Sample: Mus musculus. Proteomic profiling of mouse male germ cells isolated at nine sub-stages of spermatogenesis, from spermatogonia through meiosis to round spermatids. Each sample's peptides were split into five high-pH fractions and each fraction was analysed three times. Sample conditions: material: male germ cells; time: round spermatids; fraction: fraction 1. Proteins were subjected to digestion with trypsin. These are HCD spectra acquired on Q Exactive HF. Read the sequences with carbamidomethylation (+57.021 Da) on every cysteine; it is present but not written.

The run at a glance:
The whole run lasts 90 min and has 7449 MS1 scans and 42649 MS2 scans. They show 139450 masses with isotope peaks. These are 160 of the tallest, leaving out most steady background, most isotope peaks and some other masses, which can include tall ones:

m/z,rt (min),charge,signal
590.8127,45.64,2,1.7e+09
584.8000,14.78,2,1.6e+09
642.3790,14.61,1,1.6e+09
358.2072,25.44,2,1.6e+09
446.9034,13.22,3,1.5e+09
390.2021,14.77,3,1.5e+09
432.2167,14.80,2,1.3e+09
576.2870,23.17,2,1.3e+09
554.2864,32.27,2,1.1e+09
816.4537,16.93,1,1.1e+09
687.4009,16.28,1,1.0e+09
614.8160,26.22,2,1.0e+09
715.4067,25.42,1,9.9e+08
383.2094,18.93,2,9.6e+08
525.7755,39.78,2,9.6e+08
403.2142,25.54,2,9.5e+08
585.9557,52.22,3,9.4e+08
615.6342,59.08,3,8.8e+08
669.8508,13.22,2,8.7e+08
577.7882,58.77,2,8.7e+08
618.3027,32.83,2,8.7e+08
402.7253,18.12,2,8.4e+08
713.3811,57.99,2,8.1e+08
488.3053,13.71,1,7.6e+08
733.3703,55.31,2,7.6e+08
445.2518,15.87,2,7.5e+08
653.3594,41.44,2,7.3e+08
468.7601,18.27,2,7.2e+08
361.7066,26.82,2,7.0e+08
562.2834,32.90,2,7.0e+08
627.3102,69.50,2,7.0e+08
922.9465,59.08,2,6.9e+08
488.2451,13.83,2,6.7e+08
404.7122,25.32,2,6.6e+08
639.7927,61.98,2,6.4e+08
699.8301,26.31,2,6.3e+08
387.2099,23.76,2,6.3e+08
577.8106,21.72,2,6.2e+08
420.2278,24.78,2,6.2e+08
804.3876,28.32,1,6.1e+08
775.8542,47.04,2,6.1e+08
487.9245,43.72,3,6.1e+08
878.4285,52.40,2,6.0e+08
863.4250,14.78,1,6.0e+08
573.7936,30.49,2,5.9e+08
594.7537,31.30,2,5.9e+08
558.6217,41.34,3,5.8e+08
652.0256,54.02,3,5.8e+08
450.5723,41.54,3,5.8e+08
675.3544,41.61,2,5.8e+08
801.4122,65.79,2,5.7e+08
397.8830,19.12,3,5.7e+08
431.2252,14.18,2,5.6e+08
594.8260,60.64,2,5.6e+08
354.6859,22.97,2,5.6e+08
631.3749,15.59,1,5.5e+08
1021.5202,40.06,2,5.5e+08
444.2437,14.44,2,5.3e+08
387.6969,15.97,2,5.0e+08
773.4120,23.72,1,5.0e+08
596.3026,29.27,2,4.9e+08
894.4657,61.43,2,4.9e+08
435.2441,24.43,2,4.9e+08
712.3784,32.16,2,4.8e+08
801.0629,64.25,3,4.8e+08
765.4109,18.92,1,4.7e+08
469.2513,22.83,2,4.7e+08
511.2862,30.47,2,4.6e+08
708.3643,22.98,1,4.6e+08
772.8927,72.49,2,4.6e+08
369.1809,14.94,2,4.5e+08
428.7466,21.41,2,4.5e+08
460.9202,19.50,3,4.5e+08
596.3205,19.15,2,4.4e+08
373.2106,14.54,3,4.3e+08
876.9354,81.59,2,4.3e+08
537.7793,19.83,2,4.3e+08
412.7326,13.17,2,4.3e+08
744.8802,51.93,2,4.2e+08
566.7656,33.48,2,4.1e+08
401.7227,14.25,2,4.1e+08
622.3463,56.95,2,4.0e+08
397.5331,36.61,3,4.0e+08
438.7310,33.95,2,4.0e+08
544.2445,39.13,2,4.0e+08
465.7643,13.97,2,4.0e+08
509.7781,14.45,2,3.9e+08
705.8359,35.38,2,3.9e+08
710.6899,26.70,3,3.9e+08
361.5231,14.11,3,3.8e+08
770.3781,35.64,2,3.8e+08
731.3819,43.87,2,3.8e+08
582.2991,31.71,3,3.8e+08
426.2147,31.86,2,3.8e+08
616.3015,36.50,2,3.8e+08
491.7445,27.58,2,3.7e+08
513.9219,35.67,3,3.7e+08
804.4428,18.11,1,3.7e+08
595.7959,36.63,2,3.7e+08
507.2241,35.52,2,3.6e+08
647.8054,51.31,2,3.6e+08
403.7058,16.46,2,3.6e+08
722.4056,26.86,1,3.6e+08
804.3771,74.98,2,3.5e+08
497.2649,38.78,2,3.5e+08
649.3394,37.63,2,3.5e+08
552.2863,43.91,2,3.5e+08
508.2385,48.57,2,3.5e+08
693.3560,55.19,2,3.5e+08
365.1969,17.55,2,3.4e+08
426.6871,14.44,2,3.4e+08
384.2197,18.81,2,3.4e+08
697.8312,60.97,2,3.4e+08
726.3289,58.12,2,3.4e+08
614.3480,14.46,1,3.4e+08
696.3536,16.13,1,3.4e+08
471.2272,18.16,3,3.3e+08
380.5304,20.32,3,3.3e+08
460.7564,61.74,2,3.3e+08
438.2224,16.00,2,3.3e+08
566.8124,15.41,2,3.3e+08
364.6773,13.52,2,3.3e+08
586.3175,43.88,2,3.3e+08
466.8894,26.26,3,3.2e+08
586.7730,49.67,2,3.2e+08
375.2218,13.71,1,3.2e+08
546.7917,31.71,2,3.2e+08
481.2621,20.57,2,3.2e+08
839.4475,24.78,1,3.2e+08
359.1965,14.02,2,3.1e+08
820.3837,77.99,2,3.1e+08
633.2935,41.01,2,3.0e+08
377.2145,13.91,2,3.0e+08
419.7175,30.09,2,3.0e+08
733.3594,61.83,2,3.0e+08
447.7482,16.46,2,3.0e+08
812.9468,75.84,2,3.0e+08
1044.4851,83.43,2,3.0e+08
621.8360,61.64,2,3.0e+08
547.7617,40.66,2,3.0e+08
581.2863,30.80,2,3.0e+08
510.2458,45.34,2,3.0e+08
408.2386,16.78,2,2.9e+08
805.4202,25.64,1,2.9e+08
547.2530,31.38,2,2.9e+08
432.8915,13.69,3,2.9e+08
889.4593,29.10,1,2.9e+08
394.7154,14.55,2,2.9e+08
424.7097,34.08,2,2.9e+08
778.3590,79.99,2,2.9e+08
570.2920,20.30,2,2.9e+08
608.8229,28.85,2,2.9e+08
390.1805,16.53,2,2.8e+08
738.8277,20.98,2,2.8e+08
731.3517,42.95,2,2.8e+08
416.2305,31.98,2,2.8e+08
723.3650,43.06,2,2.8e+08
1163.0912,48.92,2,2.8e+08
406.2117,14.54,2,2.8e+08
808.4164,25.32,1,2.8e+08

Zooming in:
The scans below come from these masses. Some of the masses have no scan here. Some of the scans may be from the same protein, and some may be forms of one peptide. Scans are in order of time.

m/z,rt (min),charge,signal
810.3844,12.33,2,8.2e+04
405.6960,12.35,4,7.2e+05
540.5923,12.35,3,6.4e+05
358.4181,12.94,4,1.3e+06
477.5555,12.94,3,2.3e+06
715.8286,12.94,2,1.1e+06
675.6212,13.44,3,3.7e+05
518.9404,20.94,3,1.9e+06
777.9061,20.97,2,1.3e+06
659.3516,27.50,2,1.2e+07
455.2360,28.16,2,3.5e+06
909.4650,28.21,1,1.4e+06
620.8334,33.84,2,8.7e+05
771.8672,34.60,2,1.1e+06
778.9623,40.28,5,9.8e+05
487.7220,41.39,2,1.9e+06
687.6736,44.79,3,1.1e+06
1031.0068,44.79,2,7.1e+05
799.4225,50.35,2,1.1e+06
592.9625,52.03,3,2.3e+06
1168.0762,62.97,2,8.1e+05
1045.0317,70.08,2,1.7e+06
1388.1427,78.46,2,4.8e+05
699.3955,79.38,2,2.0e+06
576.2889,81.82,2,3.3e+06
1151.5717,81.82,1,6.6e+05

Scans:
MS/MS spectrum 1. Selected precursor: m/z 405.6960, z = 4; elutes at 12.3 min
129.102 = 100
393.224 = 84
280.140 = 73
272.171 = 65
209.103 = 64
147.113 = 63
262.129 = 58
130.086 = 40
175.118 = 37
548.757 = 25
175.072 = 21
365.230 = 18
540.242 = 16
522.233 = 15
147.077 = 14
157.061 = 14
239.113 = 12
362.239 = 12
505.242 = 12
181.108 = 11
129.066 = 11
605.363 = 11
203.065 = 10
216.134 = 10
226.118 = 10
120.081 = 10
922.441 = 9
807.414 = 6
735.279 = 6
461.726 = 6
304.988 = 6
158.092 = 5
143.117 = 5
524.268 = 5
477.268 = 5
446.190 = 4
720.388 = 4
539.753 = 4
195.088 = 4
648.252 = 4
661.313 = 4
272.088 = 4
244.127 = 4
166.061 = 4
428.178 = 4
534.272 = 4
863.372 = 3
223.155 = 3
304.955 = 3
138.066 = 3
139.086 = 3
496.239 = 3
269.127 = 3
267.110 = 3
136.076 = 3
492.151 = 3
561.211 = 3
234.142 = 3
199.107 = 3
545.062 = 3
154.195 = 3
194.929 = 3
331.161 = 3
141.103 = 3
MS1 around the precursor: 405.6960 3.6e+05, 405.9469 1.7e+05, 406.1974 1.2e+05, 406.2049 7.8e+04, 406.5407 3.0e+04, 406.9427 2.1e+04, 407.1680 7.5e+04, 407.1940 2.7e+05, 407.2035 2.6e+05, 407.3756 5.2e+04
Suggested sequence: HAALMSSDSDKDSKK [almost certain]
Source protein: Fibrous sheath-interacting protein 2 (Fsip2, A2ARZ3)
Ion assignments:
* 129.102 = y1-H2O
* 130.086 = y1-NH3
* 147.077 = SS-CO internal
* 147.113 = y1
* 157.061 = SS-H2O internal
* 175.072 = SS internal
* 181.108 = a2
* 203.065 = SD internal
* 209.103 = b2
* 216.134 = SK internal
* 244.127 = DK internal
* 262.129 = b3-H2O
* 280.140 = b3
* 331.161 = SDK internal
* 362.239 = y3
* 365.230 = a4
* 393.224 = b4
* 446.190 = DSDK internal
* 461.726 = y8++
* 477.268 = y4
* 496.239 = y9-H2O++
* 505.242 = y9++
* 524.268 = b5
* 539.753 = y10-H2O++
* 540.242 = y10-NH3++
* 548.757 = y10++
* 605.363 = y5
* 720.388 = y6
* 807.414 = y7
* 922.441 = y8

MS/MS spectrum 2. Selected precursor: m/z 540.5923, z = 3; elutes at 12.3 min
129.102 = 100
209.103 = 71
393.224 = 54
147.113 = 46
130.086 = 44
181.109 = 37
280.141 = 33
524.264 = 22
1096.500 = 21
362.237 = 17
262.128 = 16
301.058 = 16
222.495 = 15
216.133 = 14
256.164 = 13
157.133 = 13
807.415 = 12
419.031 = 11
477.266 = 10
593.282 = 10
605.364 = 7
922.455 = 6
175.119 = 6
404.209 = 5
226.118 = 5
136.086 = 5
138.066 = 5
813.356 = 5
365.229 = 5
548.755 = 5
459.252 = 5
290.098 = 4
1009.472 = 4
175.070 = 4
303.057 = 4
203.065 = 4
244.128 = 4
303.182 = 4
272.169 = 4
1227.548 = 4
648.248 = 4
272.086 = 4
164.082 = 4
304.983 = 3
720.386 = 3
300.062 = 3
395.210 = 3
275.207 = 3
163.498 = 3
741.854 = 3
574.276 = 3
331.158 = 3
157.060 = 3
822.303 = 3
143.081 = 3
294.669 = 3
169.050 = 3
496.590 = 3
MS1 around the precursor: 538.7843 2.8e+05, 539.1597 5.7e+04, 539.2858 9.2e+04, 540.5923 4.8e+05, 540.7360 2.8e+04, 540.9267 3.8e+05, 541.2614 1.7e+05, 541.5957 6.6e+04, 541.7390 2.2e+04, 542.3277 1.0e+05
The same neutral mass as scan 1, at another charge and at about the same time. The peaks in common include scan 1's y1, y3, y4, y5, y6, y7, y8 and y10++.
Suggested sequence: HAALMSSDSDKDSKK [almost certain]
Source protein: Fibrous sheath-interacting protein 2 (Fsip2, A2ARZ3)
Ion assignments:
* 129.102 = y1-H2O
* 130.086 = y1-NH3
* 143.081 = AA internal
* 147.113 = y1
* 157.060 = SS-H2O internal
* 175.070 = SS internal
* 181.109 = a2
* 203.065 = SD internal
* 209.103 = b2
* 216.133 = SK internal
* 244.128 = DK internal
* 256.164 = AAL internal
* 262.128 = b3-H2O
* 272.086 = SSD-H2O internal
* 275.207 = y2
* 280.141 = b3
* 290.098 = SSD internal
* 294.669 = y5-NH3++
* 303.182 = y5++
* 331.158 = SDK internal
* 362.237 = y3
* 365.229 = a4
* 393.224 = b4
* 395.210 = y7-H2O++
* 404.209 = y7++
* 459.252 = y4-H2O
* 477.266 = y4
* 524.264 = b5
* 548.755 = y10++
* 593.282 = b6-H2O
* 605.364 = y5
* 720.386 = y6
* 741.854 = y14++
* 807.415 = y7
* 813.356 = b8
* 922.455 = y8
* 1009.472 = y9
* 1096.500 = y10
* 1227.548 = y11

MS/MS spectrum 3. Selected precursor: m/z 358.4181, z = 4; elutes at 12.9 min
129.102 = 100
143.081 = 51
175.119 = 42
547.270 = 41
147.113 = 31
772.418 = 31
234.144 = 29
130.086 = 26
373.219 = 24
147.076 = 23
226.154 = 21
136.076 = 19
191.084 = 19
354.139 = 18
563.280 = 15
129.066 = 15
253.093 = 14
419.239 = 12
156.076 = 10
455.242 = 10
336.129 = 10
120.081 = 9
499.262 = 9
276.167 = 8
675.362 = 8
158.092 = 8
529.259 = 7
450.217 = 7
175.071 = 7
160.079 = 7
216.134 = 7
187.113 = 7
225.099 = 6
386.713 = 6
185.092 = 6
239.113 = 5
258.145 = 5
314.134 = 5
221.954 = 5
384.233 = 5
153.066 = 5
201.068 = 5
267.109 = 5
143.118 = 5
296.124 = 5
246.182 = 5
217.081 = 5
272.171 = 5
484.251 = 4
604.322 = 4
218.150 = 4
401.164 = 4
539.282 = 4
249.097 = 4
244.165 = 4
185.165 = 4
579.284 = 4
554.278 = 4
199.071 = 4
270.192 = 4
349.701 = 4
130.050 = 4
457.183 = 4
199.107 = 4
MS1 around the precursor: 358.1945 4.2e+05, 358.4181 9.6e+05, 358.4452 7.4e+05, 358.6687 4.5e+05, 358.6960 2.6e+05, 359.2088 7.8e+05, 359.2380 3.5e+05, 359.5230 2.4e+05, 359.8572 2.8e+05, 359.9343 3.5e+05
Suggested sequence: SSMTDHPKPSESK [almost certain]
Source protein: Fibrous sheath-interacting protein 2 (Fsip2, A2ARZ3)
Ion assignments:
* 129.102 = y1-H2O
* 130.086 = y1-NH3
* 147.076 = a2
* 147.113 = y1
* 175.071 = b2
* 216.134 = y2-H2O
* 234.144 = y2
* 258.145 = y7+++
* 296.124 = PSE-H2O internal
* 314.134 = PSE internal
* 336.129 = TDH-H2O internal
* 354.139 = TDH internal
* 386.713 = y7++
* 401.164 = PSES internal
* 450.217 = y4
* 455.242 = y8++
* 529.259 = y5-H2O
* 539.282 = PKPSE internal
* 547.270 = y5
* 554.278 = y10-H2O++
* 563.280 = y10++
* 675.362 = y6
* 772.418 = y7

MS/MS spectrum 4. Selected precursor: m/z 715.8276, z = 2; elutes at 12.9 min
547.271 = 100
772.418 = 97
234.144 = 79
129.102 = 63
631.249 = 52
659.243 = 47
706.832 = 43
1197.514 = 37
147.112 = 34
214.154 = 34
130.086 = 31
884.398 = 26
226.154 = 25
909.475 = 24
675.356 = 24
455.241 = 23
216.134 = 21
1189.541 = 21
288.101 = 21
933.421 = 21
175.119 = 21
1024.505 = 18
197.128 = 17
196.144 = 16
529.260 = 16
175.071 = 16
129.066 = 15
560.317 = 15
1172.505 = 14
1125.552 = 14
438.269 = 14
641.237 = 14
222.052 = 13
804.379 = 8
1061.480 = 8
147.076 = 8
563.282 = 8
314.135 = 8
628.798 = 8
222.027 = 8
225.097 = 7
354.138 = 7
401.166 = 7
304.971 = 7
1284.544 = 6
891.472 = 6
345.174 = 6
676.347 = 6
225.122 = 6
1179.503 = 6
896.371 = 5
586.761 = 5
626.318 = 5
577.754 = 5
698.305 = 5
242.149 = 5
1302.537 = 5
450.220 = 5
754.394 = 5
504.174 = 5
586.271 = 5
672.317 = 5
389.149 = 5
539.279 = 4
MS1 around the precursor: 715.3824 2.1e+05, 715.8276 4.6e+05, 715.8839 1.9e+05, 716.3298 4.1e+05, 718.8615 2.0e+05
The same neutral mass as scan 3, at another charge and at about the same time. The peaks in common include that scan's y1, y2, y4, y5, y6, y7, y8++ and y10++.
Suggested sequence: SSMTDHPKPSESK [almost certain]
Source protein: Fibrous sheath-interacting protein 2 (Fsip2, A2ARZ3)
Ion assignments:
* 129.102 = y1-H2O
* 130.086 = y1-NH3
* 147.076 = a2
* 147.112 = y1
* 175.071 = b2
* 216.134 = y2-H2O
* 226.154 = PK internal
* 234.144 = y2
* 288.101 = b3-H2O
* 314.135 = PSE internal
* 345.174 = y3-H2O
* 354.138 = TDH internal
* 389.149 = b4-H2O
* 401.166 = PSES internal
* 450.220 = y4
* 455.241 = y8++
* 504.174 = b5-H2O
* 529.260 = y5-H2O
* 539.279 = PKPSE internal
* 547.271 = y5
* 563.282 = y10++
* 628.798 = y11++
* 631.249 = a6
* 641.237 = b6-H2O
* 659.243 = b6
* 672.317 = y12++
* 675.356 = y6
* 706.832 = prec-H2O++
* 772.418 = y7
* 884.398 = b8
* 891.472 = y8-H2O
* 909.475 = y8
* 1024.505 = y9
* 1125.552 = y10
* 1179.503 = b11-H2O
* 1197.514 = b11
* 1284.544 = b12

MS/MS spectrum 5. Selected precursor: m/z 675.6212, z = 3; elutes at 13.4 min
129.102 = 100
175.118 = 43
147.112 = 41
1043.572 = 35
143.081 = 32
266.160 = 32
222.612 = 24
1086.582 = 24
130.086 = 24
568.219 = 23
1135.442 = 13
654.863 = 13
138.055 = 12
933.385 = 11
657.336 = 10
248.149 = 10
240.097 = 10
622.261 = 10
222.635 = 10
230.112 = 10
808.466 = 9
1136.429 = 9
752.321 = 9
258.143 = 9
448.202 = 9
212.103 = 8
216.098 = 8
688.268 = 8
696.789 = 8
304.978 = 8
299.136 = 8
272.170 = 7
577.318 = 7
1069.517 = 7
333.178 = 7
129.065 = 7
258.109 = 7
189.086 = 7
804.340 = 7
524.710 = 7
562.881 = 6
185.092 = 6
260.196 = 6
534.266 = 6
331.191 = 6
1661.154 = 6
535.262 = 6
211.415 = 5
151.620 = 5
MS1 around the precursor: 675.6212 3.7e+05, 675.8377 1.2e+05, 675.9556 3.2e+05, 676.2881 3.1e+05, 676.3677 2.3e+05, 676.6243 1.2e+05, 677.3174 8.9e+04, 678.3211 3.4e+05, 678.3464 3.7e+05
Suggested sequence: AASSTSQSGLSN[+0.9840]SSHNCSNK [highly likely]
Source protein: Hyccin (Hycc1, Q6P9N1)
Ion assignments:
* 129.102 = y1-H2O
* 130.086 = y1-NH3
* 143.081 = b2
* 147.112 = y1
* 212.103 = b3-H2O
* 230.112 = b3
* 258.143 = SGL internal
* 299.136 = b4-H2O
* 524.710 = y9++
* 568.219 = y10++
* 622.261 = y5
* 696.789 = y13++
* 804.340 = y15++
* 933.385 = y8
* 1135.442 = y10

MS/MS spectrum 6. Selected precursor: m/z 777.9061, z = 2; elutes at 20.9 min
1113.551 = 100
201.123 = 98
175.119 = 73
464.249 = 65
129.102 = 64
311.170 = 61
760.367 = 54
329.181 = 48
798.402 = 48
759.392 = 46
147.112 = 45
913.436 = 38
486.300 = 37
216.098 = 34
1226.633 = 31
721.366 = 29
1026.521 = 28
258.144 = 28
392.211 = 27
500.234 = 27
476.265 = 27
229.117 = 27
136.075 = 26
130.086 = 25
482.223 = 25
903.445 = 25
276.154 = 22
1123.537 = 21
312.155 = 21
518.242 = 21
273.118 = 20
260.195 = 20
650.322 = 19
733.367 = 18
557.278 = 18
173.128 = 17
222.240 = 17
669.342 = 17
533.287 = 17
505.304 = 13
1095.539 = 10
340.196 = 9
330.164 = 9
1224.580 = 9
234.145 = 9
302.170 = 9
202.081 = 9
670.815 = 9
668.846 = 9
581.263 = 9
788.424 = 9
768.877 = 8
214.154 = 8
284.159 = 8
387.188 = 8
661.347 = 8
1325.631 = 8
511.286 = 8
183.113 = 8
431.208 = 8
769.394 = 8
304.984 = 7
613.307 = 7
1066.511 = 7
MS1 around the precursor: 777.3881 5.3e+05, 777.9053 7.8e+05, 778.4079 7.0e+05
Suggested sequence: LSQISLDHQKEEK [almost certain]
Source protein: Fibrous sheath-interacting protein 2 (Fsip2, A2ARZ3)
Ion assignments:
* 129.102 = y1-H2O
* 130.086 = y1-NH3
* 147.112 = y1
* 173.128 = a2
* 183.113 = b2-H2O
* 201.123 = b2
* 216.098 = SQ internal
* 258.144 = y2-H2O
* 276.154 = y2
* 311.170 = b3-H2O
* 312.155 = b3-NH3
* 329.181 = b3
* 387.188 = y3-H2O
* 511.286 = b5-H2O
* 533.287 = y4
* 557.278 = y9++
* 661.347 = y5
* 668.846 = y11-H2O++
* 669.342 = y11-NH3++
* 721.366 = y12++
* 769.394 = prec-NH3++
* 798.402 = y6
* 913.436 = y7
* 1026.521 = y8
* 1095.539 = y9-H2O
* 1113.551 = y9
* 1226.633 = y10
Likely interfering peptide: DITTGYDSSQPNKK (2+, m/z 777.37): b2 229.117, b3 330.164, y4 486.300, y7 788.424, y8 903.445, y9 1066.511, y10 1123.537, y11 1224.580, y12 1325.631

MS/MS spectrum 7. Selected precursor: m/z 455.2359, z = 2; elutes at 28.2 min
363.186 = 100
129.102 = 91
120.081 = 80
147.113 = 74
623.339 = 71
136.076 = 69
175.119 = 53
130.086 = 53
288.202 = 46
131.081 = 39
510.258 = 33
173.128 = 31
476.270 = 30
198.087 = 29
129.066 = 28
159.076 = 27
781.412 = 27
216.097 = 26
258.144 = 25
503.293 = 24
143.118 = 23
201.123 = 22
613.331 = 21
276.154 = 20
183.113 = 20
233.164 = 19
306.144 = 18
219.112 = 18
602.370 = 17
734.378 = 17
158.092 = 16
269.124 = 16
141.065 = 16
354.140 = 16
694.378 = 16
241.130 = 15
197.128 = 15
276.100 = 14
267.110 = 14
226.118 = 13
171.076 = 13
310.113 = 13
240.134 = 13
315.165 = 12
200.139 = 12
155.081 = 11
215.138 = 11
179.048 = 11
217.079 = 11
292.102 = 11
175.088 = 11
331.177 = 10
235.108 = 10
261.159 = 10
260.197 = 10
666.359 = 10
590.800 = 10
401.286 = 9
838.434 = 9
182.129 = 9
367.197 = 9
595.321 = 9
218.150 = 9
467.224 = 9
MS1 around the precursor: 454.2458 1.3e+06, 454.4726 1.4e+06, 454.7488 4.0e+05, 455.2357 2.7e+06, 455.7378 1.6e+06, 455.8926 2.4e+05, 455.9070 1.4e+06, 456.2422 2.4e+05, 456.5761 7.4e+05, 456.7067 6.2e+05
Suggested sequence: GASAFISEK [almost certain]
Source protein: Fibrous sheath-interacting protein 2 (Fsip2, A2ARZ3)
Ion assignments:
* 120.081 = Imm-F
* 129.066 = b2
* 129.102 = y1-H2O
* 130.086 = y1-NH3
* 147.113 = y1
* 198.087 = b3-H2O
* 216.097 = b3
* 258.144 = y2-H2O
* 269.124 = b4-H2O
* 276.154 = y2
* 306.144 = SAF internal
* 363.186 = y3
* 476.270 = y4
* 623.339 = y5
* 694.378 = y6
* 781.412 = y7

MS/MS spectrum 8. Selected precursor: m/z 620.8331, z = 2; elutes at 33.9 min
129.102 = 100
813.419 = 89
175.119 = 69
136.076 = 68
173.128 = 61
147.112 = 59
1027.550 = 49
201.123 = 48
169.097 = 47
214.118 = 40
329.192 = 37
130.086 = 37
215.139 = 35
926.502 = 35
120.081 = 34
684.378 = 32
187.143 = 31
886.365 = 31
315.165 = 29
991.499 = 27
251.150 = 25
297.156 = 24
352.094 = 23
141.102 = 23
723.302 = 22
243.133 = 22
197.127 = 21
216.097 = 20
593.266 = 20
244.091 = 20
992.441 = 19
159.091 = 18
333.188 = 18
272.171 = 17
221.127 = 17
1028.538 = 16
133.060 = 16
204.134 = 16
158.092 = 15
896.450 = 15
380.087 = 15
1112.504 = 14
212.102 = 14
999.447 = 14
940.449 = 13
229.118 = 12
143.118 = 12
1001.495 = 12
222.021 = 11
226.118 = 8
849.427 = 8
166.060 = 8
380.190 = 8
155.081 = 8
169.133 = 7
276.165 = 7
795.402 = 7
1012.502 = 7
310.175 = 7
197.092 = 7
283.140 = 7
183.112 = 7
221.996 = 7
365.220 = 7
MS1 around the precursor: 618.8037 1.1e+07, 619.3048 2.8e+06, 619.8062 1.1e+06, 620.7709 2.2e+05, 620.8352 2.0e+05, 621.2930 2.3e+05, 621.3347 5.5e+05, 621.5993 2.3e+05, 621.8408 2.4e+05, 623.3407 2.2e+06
Suggested sequence: VNTIENQIGPR [almost certain]
Source protein: Fibrous sheath-interacting protein 2 (Fsip2, A2ARZ3)
Ion assignments:
* 158.092 = y1-NH3
* 175.119 = y1
* 197.092 = b2-NH3
* 214.118 = b2
* 272.171 = y2
* 297.156 = b3-H2O
* 315.165 = b3
* 329.192 = y3
* 684.378 = y6
* 795.402 = y7-H2O
* 813.419 = y7
* 926.502 = y8
* 1027.550 = y9

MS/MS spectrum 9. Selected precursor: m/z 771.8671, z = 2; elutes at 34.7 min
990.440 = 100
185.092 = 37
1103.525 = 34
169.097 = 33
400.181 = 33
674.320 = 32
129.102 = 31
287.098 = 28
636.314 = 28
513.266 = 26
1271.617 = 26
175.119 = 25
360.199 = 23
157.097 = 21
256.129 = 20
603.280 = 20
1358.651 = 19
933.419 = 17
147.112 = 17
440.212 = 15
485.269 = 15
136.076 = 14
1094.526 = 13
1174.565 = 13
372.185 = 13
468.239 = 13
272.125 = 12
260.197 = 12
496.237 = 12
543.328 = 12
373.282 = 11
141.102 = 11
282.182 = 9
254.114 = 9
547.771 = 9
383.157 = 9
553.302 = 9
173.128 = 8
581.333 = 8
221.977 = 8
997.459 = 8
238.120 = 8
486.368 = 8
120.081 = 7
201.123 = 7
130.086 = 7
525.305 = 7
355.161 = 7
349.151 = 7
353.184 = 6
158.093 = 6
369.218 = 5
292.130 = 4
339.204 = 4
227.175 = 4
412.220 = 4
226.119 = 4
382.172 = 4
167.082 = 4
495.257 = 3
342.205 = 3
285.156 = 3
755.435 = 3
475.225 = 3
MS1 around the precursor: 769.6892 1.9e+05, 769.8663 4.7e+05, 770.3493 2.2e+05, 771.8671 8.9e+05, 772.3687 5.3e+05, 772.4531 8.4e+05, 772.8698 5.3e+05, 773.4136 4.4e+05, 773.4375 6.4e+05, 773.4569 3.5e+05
Suggested sequence: SPSPAIGCVAGADANR [almost certain]
Source protein: Hyccin (Hycc1, Q6P9N1)
Ion assignments:
* 141.102 = PA-CO internal
* 157.097 = a2
* 158.093 = y1-NH3
* 167.082 = b2-H2O
* 169.097 = PA internal
* 175.119 = y1
* 185.092 = b2
* 238.120 = SPA-H2O internal
* 254.114 = b3-H2O
* 256.129 = SPA internal
* 272.125 = b3
* 282.182 = PAI internal
* 339.204 = PAIG internal
* 353.184 = PSPA internal
* 360.199 = y3
* 412.220 = a5
* 440.212 = b5
* 475.225 = y4
* 525.305 = a6
* 553.302 = b6
* 603.280 = y6
* 636.314 = y13++
* 674.320 = y7
* 933.419 = y9
* 990.440 = y10
* 1103.525 = y11
* 1174.565 = y12
* 1271.617 = y13
* 1358.651 = y14

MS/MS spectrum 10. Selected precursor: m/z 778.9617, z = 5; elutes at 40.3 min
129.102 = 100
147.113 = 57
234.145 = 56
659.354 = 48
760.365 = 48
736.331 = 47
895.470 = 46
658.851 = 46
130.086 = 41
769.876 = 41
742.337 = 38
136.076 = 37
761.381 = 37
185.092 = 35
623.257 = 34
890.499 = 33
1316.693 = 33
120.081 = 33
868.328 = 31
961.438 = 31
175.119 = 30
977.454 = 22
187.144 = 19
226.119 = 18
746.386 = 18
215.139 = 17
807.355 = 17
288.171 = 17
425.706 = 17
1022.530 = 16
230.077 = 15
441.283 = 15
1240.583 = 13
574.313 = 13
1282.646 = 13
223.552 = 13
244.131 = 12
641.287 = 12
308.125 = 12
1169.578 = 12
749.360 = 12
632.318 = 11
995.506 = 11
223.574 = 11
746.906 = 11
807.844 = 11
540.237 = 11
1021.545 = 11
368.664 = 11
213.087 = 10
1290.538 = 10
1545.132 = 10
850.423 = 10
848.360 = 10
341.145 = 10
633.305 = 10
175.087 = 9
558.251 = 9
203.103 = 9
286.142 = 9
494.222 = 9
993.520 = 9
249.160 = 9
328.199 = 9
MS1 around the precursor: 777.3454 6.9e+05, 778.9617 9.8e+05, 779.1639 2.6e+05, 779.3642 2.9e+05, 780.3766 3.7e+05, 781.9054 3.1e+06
Suggested sequence: LTGDHPDPQPSCSHQNTETIDKDPPTMSNTQLISK with an M+1 precursor [about even]
Source protein: Fibrous sheath-interacting protein 2 (Fsip2, A2ARZ3), if the peptide is right
Ion assignments:
* 129.102 = y1-H2O
* 130.086 = y1-NH3
* 147.113 = y1
* 187.144 = a2
* 215.139 = b2
* 234.145 = y2
* 341.145 = DPQ internal
* 368.664 = b7++
* 658.851 = y12++
* 659.354 = y12++ M+1
* 736.331 = b7
* 890.499 = y8
* 961.438 = b9
* 1021.545 = y9
* 1316.693 = y12

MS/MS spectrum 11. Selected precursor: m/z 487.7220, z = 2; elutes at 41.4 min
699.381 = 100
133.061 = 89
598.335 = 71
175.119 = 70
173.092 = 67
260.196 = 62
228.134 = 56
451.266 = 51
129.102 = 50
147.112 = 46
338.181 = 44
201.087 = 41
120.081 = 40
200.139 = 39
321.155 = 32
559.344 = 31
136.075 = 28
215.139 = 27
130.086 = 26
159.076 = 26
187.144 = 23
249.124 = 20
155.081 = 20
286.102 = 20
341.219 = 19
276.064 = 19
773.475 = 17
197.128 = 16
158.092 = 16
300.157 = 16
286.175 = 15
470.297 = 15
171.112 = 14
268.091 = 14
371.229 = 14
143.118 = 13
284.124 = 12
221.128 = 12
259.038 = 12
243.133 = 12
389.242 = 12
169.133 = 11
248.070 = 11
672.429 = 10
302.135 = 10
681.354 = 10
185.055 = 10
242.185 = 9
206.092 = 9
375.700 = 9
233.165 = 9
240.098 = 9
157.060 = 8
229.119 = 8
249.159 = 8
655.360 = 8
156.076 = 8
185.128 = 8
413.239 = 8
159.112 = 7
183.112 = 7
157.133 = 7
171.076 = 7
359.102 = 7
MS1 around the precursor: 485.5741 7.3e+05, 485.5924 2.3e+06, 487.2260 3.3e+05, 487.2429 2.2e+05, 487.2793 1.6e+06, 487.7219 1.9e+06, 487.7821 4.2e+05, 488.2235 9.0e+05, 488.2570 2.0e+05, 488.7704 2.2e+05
Suggested sequence: DCTFIYR [almost certain]
Source protein: Glycosylphosphatidylinositol anchored molecule like (Gml, E9PX31)
Ion assignments:
* 120.081 = Imm-F
* 136.075 = Imm-Y
* 158.092 = y1-NH3
* 175.119 = y1
* 248.070 = a2
* 276.064 = b2
* 321.155 = y2-NH3
* 338.181 = y2
* 359.102 = b3-H2O
* 451.266 = y3
* 598.335 = y4
* 699.381 = y5

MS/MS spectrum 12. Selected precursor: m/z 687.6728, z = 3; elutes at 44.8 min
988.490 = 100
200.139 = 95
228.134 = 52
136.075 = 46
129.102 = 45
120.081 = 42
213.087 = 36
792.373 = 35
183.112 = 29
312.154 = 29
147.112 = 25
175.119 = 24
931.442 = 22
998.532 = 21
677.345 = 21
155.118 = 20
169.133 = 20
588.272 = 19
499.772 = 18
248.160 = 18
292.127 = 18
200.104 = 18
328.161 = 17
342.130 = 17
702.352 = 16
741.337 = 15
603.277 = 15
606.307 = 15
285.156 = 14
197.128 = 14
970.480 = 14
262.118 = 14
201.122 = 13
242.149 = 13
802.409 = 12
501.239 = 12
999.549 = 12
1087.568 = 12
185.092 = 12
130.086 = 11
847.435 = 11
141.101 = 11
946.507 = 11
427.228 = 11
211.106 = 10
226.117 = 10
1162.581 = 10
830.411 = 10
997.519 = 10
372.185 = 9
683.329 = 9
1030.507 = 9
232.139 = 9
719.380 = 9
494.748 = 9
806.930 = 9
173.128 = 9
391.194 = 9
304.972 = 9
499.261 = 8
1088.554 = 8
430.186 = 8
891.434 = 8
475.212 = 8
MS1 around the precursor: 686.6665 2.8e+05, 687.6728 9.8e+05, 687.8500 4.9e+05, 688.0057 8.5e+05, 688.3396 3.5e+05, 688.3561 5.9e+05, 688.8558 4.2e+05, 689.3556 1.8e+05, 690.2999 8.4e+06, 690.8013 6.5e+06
Suggested sequence: NLGSPDVYQVPVN[+0.9840]GKEDTK [almost certain]
Source protein: Fibrous sheath-interacting protein 2 (Fsip2, A2ARZ3)
Ion assignments:
* 129.102 = y1-H2O
* 130.086 = y1-NH3
* 136.075 = Imm-Y
* 147.112 = y1
* 169.133 = VP-CO internal
* 185.092 = SP internal
* 197.128 = VP internal
* 200.139 = a2
* 211.106 = b2-NH3
* 213.087 = PD internal
* 228.134 = b2
* 248.160 = y2
* 285.156 = b3
* 292.127 = YQ internal
* 312.154 = PDV internal
* 372.185 = b4
* 391.194 = VYQ internal
* 475.212 = y4-NH3
* 494.748 = y9++
* 603.277 = PDVYQ internal
* 677.345 = y6
* 683.329 = b7
* 792.373 = y7
* 891.434 = y8
* 970.480 = y9-H2O
* 988.490 = y9
* 1087.568 = y10

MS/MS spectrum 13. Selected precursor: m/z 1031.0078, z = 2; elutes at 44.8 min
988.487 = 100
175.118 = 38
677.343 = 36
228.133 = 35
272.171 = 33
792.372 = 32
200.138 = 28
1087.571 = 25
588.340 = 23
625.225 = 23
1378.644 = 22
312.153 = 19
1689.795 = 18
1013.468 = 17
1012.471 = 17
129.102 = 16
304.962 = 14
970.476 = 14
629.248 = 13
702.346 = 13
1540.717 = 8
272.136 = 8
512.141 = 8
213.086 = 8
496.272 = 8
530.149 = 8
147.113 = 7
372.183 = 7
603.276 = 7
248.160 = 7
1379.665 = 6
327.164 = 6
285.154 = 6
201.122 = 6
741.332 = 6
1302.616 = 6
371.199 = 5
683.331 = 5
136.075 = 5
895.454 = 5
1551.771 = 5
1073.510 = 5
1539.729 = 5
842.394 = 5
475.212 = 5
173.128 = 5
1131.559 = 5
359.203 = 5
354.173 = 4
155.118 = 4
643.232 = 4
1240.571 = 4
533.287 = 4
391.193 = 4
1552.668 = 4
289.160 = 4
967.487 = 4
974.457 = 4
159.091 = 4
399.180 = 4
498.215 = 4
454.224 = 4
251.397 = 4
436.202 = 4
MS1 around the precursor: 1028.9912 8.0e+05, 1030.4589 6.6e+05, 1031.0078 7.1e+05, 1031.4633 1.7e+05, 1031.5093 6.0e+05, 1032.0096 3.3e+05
Same neutral mass as scan 12, at another charge and at about the same time. The peaks in common include scan 12's b4, b7, y1, y2, y6, y7, y9 and y10.
Suggested sequence: NLGSPDVYQVPVN[+0.9840]GKEDTK [almost certain]
Source protein: Fibrous sheath-interacting protein 2 (Fsip2, A2ARZ3)
Ion assignments:
* 129.102 = y1-H2O
* 136.075 = Imm-Y
* 147.113 = y1
* 200.138 = a2
* 213.086 = PD internal
* 228.133 = b2
* 248.160 = y2
* 285.154 = b3
* 312.153 = PDV internal
* 354.173 = b4-H2O
* 372.183 = b4
* 391.193 = VYQ internal
* 603.276 = PDVYQ internal
* 677.343 = y6
* 683.331 = b7
* 702.346 = PDVYQV internal
* 792.372 = y7
* 970.476 = y9-H2O
* 974.457 = b9
* 988.487 = y9
* 1073.510 = b10
* 1087.571 = y10
* 1551.771 = b15-H2O

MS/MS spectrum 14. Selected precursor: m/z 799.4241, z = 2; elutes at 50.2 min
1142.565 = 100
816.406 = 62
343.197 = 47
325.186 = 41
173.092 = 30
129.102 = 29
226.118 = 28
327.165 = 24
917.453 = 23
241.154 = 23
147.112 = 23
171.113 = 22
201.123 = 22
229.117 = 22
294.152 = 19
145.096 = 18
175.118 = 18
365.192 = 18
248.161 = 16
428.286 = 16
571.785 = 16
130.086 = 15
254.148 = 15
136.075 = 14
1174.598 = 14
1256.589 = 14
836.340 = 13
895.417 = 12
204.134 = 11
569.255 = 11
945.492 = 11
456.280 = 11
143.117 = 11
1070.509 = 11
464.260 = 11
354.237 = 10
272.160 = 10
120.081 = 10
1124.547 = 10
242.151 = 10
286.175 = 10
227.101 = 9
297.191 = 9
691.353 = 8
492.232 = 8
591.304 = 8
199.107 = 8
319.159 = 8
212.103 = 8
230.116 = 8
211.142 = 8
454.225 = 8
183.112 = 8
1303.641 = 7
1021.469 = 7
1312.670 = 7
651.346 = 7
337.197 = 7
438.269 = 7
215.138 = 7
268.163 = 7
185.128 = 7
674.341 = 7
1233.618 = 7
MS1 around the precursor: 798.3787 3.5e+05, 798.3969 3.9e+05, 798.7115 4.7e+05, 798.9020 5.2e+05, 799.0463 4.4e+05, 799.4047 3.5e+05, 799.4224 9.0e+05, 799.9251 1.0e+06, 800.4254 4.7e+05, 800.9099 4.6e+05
Suggested sequence: TALGLPQTPQVEDTK [almost certain]
Source protein: Fibrous sheath-interacting protein 2 (Fsip2, A2ARZ3)
Ion assignments:
* 129.102 = y1-H2O
* 130.086 = y1-NH3
* 143.117 = LG-CO internal
* 145.096 = a2
* 147.112 = y1
* 171.113 = LG internal
* 173.092 = b2
* 185.128 = AL internal
* 199.107 = TP internal
* 201.123 = VE-CO internal
* 211.142 = LP internal
* 226.118 = PQ internal
* 229.117 = VE internal
* 242.151 = ALG internal
* 248.161 = y2
* 268.163 = b3-H2O
* 286.175 = b3
* 325.186 = b4-H2O
* 327.165 = PQT internal
* 343.197 = b4
* 428.286 = a5
* 438.269 = b5-H2O
* 454.225 = PQVE internal
* 456.280 = b5
* 492.232 = y4
* 569.255 = PQVED internal
* 571.785 = y10++
* 651.346 = PQTPQV internal
* 816.406 = y7
* 917.453 = y8
* 1124.547 = y10-H2O
* 1142.565 = y10
* 1312.670 = y12

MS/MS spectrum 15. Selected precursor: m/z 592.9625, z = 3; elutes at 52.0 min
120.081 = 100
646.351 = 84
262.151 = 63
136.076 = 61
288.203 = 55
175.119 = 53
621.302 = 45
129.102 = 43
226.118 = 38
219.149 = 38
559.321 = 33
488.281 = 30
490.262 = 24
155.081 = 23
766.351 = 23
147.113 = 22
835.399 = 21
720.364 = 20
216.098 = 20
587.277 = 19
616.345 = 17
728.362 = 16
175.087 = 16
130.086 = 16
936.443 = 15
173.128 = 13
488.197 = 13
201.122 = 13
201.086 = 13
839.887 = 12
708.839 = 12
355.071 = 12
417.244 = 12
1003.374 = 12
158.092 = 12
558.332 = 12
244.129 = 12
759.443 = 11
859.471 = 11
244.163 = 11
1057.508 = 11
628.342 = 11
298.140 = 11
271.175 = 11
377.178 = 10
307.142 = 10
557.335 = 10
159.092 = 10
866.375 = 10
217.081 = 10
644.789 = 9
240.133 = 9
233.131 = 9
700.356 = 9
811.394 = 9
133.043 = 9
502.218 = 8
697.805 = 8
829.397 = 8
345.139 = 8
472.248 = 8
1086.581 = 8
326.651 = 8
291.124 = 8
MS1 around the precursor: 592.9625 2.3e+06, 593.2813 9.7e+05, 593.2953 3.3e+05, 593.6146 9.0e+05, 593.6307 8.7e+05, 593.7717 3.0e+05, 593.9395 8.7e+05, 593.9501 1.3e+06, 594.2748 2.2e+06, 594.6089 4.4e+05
Suggested sequence: SQEKPASITDVMLDSR [almost certain]
Source protein: Fibrous sheath-interacting protein 2 (Fsip2, A2ARZ3)
Ion assignments:
* 158.092 = y1-NH3
* 175.119 = y1
* 216.098 = b2
* 262.151 = y2
* 345.139 = b3
* 377.178 = y3
* 472.248 = y4-H2O
* 490.262 = y4
* 621.302 = y5
* 700.356 = a7
* 720.364 = y6
* 728.362 = b7
* 835.399 = y7
* 936.443 = y8
* 1057.508 = b10

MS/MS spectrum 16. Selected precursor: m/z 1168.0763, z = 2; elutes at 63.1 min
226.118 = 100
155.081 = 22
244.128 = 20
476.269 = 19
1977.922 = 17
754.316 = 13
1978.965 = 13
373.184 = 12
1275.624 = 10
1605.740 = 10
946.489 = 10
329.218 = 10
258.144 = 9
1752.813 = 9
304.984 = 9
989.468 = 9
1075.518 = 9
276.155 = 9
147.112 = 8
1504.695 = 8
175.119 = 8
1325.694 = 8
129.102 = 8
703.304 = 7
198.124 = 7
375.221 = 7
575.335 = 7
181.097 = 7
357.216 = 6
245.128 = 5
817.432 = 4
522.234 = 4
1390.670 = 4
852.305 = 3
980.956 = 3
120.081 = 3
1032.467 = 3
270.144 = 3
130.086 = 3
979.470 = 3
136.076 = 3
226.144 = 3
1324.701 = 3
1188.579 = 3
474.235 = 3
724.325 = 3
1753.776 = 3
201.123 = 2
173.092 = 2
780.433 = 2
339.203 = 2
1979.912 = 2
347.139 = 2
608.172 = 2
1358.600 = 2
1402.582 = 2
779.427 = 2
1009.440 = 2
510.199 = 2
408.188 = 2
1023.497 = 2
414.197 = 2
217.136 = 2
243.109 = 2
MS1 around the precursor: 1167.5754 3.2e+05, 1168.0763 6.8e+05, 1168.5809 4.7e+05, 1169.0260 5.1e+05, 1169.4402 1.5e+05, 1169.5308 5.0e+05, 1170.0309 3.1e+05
Suggested sequence: ATALPQFTNDSLEENQVTVEK with an M+1 precursor [almost certain]
Source protein: Fibrous sheath-interacting protein 2 (Fsip2, A2ARZ3)
Ion assignments:
* 120.081 = Imm-F
* 129.102 = y1-H2O
* 130.086 = y1-NH3
* 147.112 = y1
* 155.081 = b2-H2O
* 173.092 = b2
* 201.123 = SL internal
* 226.118 = b3-H2O
* 243.109 = NQ internal
* 244.128 = b3
* 258.144 = y2-H2O
* 276.155 = y2
* 329.218 = a4
* 339.203 = b4-H2O
* 357.216 = b4
* 373.184 = PQF internal
* 375.221 = y3
* 474.235 = PQFT internal
* 476.269 = y4
* 575.335 = y5
* 703.304 = PQFTND internal
* 817.432 = y7
* 946.489 = y8
* 980.956 = y17-NH3++
* 989.468 = y17++
* 1075.518 = y9
* 1275.624 = y11
* 1390.670 = y12
* 1504.695 = y13
* 1605.740 = y14
* 1752.813 = y15
* 1977.922 = y17

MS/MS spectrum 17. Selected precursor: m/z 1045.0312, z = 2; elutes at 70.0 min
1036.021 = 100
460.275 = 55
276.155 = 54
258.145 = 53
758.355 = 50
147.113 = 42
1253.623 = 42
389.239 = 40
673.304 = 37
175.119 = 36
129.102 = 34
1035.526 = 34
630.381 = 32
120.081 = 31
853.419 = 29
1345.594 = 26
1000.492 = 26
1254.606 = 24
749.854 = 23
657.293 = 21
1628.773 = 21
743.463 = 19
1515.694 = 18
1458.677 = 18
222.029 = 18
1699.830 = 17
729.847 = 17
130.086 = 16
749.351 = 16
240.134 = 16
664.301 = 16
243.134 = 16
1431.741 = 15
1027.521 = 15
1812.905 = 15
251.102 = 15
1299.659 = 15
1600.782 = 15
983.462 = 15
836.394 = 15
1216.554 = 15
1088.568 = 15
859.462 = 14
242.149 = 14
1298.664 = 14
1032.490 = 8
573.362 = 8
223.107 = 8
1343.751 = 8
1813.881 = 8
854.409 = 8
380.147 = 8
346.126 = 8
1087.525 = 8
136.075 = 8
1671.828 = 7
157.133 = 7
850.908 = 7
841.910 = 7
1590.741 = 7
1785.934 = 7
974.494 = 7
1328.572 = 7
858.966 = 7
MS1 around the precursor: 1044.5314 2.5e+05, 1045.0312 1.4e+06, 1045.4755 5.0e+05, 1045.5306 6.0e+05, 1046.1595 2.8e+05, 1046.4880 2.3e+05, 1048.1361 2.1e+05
Suggested sequence: QQDREPVFSEELGLAIEK with an M+1 precursor [almost certain]
Source protein: BBSome complex member BBS5 (Bbs5, Q9CZQ9)
Ion assignments:
* 120.081 = Imm-F
* 129.102 = y1-H2O
* 130.086 = y1-NH3
* 147.113 = y1
* 242.149 = GLA internal
* 243.134 = EL internal
* 258.145 = y2-H2O
* 276.155 = y2
* 346.126 = SEE internal
* 389.239 = y3
* 460.275 = y4
* 573.362 = y5
* 630.381 = y6
* 657.293 = b5
* 664.301 = b11-H2O++
* 673.304 = b11++
* 729.847 = b12++
* 743.463 = y7
* 749.351 = b13-H2O++
* 749.854 = b13-NH3++
* 758.355 = b13++
* 836.394 = b7-NH3
* 841.910 = b15-NH3++
* 853.419 = b7
* 858.966 = y15++
* 859.462 = y15++ M+1
* 983.462 = b8-NH3
* 1000.492 = b8
* 1035.526 = prec-H2O++
* 1036.021 = prec-NH3++
* 1087.525 = b9
* 1088.568 = y10
* 1216.554 = b10
* 1328.572 = b11-NH3
* 1345.594 = b11
* 1458.677 = b12
* 1515.694 = b13
* 1628.773 = b14
* 1671.828 = a15
* 1699.830 = b15
* 1812.905 = b16

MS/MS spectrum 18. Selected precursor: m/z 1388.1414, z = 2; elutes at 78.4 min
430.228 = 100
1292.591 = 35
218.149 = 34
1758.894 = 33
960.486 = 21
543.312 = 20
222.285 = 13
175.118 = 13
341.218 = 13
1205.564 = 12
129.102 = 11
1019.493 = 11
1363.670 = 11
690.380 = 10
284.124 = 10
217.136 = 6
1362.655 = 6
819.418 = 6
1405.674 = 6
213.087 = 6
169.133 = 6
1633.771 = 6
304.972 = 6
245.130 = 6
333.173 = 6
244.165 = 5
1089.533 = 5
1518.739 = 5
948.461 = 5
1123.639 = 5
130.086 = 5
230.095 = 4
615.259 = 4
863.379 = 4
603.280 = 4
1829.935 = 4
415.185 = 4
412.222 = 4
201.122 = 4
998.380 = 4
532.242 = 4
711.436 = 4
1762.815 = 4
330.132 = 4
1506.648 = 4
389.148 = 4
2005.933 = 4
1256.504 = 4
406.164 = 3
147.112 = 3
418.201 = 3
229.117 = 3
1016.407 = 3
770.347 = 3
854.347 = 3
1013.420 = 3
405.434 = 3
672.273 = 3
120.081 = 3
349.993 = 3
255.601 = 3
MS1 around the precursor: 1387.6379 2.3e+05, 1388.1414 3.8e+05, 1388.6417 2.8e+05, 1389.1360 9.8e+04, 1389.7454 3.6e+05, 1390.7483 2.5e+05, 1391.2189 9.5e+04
Suggested sequence: IMSTSSYNQEDLISGEAEEFLPDAK with an M+1 precursor [highly likely]
Source protein: Fibrous sheath-interacting protein 2 (Fsip2, A2ARZ3)
Ion assignments:
* 120.081 = Imm-F
* 129.102 = y1-H2O
* 130.086 = y1-NH3
* 147.112 = y1
* 201.122 = y2-NH3
* 213.087 = PD internal
* 217.136 = a2
* 218.149 = y2
* 229.117 = DL internal
* 245.130 = b2
* 284.124 = PDA internal
* 333.173 = y3
* 412.222 = y4-H2O
* 430.228 = y4
* 543.312 = y5
* 690.380 = y6
* 770.347 = b7
* 819.418 = y7
* 948.461 = y8
* 1019.493 = y9
* 1205.564 = y11
* 1256.504 = b11
* 1292.591 = y12
* 1405.674 = y13
* 1518.739 = y14
* 1633.771 = y15
* 1762.815 = y16

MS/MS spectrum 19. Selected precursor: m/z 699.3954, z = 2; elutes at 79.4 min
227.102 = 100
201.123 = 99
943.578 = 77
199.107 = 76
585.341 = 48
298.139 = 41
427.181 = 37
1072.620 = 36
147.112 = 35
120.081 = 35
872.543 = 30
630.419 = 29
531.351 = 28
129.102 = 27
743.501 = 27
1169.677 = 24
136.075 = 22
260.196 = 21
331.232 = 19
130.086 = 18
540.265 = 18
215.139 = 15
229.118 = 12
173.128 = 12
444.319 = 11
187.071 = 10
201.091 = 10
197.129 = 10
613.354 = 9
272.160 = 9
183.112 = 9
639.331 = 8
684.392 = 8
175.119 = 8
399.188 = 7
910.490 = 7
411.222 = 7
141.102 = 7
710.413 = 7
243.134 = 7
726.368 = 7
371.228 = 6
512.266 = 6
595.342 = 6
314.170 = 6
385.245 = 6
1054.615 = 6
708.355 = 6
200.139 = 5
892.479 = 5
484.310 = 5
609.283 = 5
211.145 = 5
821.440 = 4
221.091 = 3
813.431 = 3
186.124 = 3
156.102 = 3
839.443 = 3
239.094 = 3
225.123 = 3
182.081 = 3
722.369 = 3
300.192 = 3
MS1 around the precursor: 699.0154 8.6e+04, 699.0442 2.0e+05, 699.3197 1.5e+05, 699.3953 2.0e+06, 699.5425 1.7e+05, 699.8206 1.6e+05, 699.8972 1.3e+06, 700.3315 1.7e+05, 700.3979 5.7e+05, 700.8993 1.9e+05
Suggested sequence: DLPEAEIVSLAIK [almost certain]
Source protein: Fibrous sheath-interacting protein 2 (Fsip2, A2ARZ3)
Ion assignments:
* 129.102 = y1-H2O
* 130.086 = y1-NH3
* 147.112 = y1
* 199.107 = PE-CO internal
* 201.123 = a2
* 211.145 = LP internal
* 215.139 = EI-CO internal
* 225.123 = EI-H2O internal
* 227.102 = PE internal
* 229.118 = b2
* 243.134 = EI internal
* 260.196 = y2
* 272.160 = SLA internal
* 298.139 = PEA internal
* 300.192 = IVS internal
* 314.170 = AEI internal
* 331.232 = y3
* 371.228 = VSLA internal
* 385.245 = SLAI internal
* 411.222 = LPEA internal
* 427.181 = PEAE internal
* 444.319 = y4
* 531.351 = y5
* 540.265 = PEAEI internal
* 585.341 = y11++
* 630.419 = y6
* 639.331 = PEAEIV internal
* 743.501 = y7
* 872.543 = y8
* 943.578 = y9
* 1054.615 = y10-H2O
* 1072.620 = y10
* 1169.677 = y11

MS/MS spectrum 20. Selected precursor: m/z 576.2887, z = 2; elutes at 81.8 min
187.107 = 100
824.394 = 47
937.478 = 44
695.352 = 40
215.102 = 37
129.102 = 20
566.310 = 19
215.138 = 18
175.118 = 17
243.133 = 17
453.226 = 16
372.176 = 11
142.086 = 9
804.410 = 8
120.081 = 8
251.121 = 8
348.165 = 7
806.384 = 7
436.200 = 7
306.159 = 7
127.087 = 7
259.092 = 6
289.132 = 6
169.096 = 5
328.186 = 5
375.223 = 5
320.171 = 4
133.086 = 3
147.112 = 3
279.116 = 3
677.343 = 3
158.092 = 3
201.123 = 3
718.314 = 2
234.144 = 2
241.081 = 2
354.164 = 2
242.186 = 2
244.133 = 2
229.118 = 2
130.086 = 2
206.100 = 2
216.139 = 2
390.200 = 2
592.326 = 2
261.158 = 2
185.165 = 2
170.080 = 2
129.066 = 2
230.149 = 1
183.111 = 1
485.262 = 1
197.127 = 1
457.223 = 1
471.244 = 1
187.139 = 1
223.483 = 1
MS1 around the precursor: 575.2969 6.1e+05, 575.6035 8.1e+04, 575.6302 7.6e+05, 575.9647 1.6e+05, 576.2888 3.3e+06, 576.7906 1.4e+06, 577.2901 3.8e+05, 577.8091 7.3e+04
Suggested sequence: DVLEEIFMR [almost certain]
Source protein: Fibrous sheath-interacting protein 2 (Fsip2, A2ARZ3)
Ion assignments:
* 120.081 = Imm-F
* 158.092 = y1-NH3
* 175.118 = y1
* 187.107 = a2
* 215.102 = b2
* 215.138 = LE-CO internal
* 241.081 = EE-H2O internal
* 243.133 = LE internal
* 251.121 = FM-CO internal
* 259.092 = EE internal
* 261.158 = IF internal
* 279.116 = FM internal
* 289.132 = y2-NH3
* 306.159 = y2
* 328.186 = b3
* 354.164 = LEE-H2O internal
* 372.176 = LEE internal
* 390.200 = EIF internal
* 436.200 = y3-NH3
* 453.226 = y3
* 471.244 = VLEE internal
* 485.262 = LEEI internal
* 566.310 = y4
* 677.343 = y5-H2O
* 695.352 = y5
* 806.384 = y6-H2O
* 824.394 = y6
* 937.478 = y7

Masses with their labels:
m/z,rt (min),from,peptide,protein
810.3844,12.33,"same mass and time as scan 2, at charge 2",HAALMSSDSDKDSKK,Fsip2
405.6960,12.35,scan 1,HAALMSSDSDKDSKK,Fsip2
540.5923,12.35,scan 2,HAALMSSDSDKDSKK,Fsip2
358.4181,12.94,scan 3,SSMTDHPKPSESK,Fsip2
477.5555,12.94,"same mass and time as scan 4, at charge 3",SSMTDHPKPSESK,Fsip2
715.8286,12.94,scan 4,SSMTDHPKPSESK,Fsip2
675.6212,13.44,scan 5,AASSTSQSGLSN[+0.9840]SSHNCSNK,Hycc1
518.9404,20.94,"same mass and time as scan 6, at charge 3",LSQISLDHQKEEK,Fsip2
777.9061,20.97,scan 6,LSQISLDHQKEEK,Fsip2
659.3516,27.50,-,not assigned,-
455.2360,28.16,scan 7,GASAFISEK,Fsip2
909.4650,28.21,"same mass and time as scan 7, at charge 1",GASAFISEK,Fsip2
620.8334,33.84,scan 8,VNTIENQIGPR,Fsip2
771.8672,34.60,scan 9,SPSPAIGCVAGADANR,Hycc1
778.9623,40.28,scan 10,LTGDHPDPQPSCSHQNTETIDKDPPTMSNTQLISK with an M+1 precursor (uncertain),"Fsip2, if the peptide is right"
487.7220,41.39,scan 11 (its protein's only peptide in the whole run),DCTFIYR,Gml (rests on one peptide)
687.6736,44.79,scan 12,NLGSPDVYQVPVN[+0.9840]GKEDTK,Fsip2
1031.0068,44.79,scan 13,NLGSPDVYQVPVN[+0.9840]GKEDTK,Fsip2
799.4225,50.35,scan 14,TALGLPQTPQVEDTK,Fsip2
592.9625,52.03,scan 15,SQEKPASITDVMLDSR,Fsip2
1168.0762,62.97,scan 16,ATALPQFTNDSLEENQVTVEK with an M+1 precursor,Fsip2
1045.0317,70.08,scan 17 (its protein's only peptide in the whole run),QQDREPVFSEELGLAIEK with an M+1 precursor,Bbs5 (rests on one peptide)
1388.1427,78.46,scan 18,IMSTSSYNQEDLISGEAEEFLPDAK with an M+1 precursor,Fsip2
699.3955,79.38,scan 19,DLPEAEIVSLAIK,Fsip2
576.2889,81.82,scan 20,DVLEEIFMR,Fsip2
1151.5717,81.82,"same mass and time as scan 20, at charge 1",DVLEEIFMR,Fsip2

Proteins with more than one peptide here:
- Scans 1, 2, 3, 4, 6, 7, 8, 12, 13, 14, 15, 16, 18, 19 and 20: 12 peptides of Fibrous sheath-interacting protein 2 (Fsip2, A2ARZ3). These scans cover residues 437-449, 1129-1137, 2213-2231, 2429-2449, 2454-2462, 2721-2735, 3662-3672, 5317-5329, 5864-5876, 6425-6440, 6588-6602 and 6883-6907 of its 6995 residues. Scan 10 may belong here too.
- Scans 5 and 9: 2 peptides of Hyccin (Hycc1, Q6P9N1). These scans cover residues 355-374 and 465-480 of its 521 residues.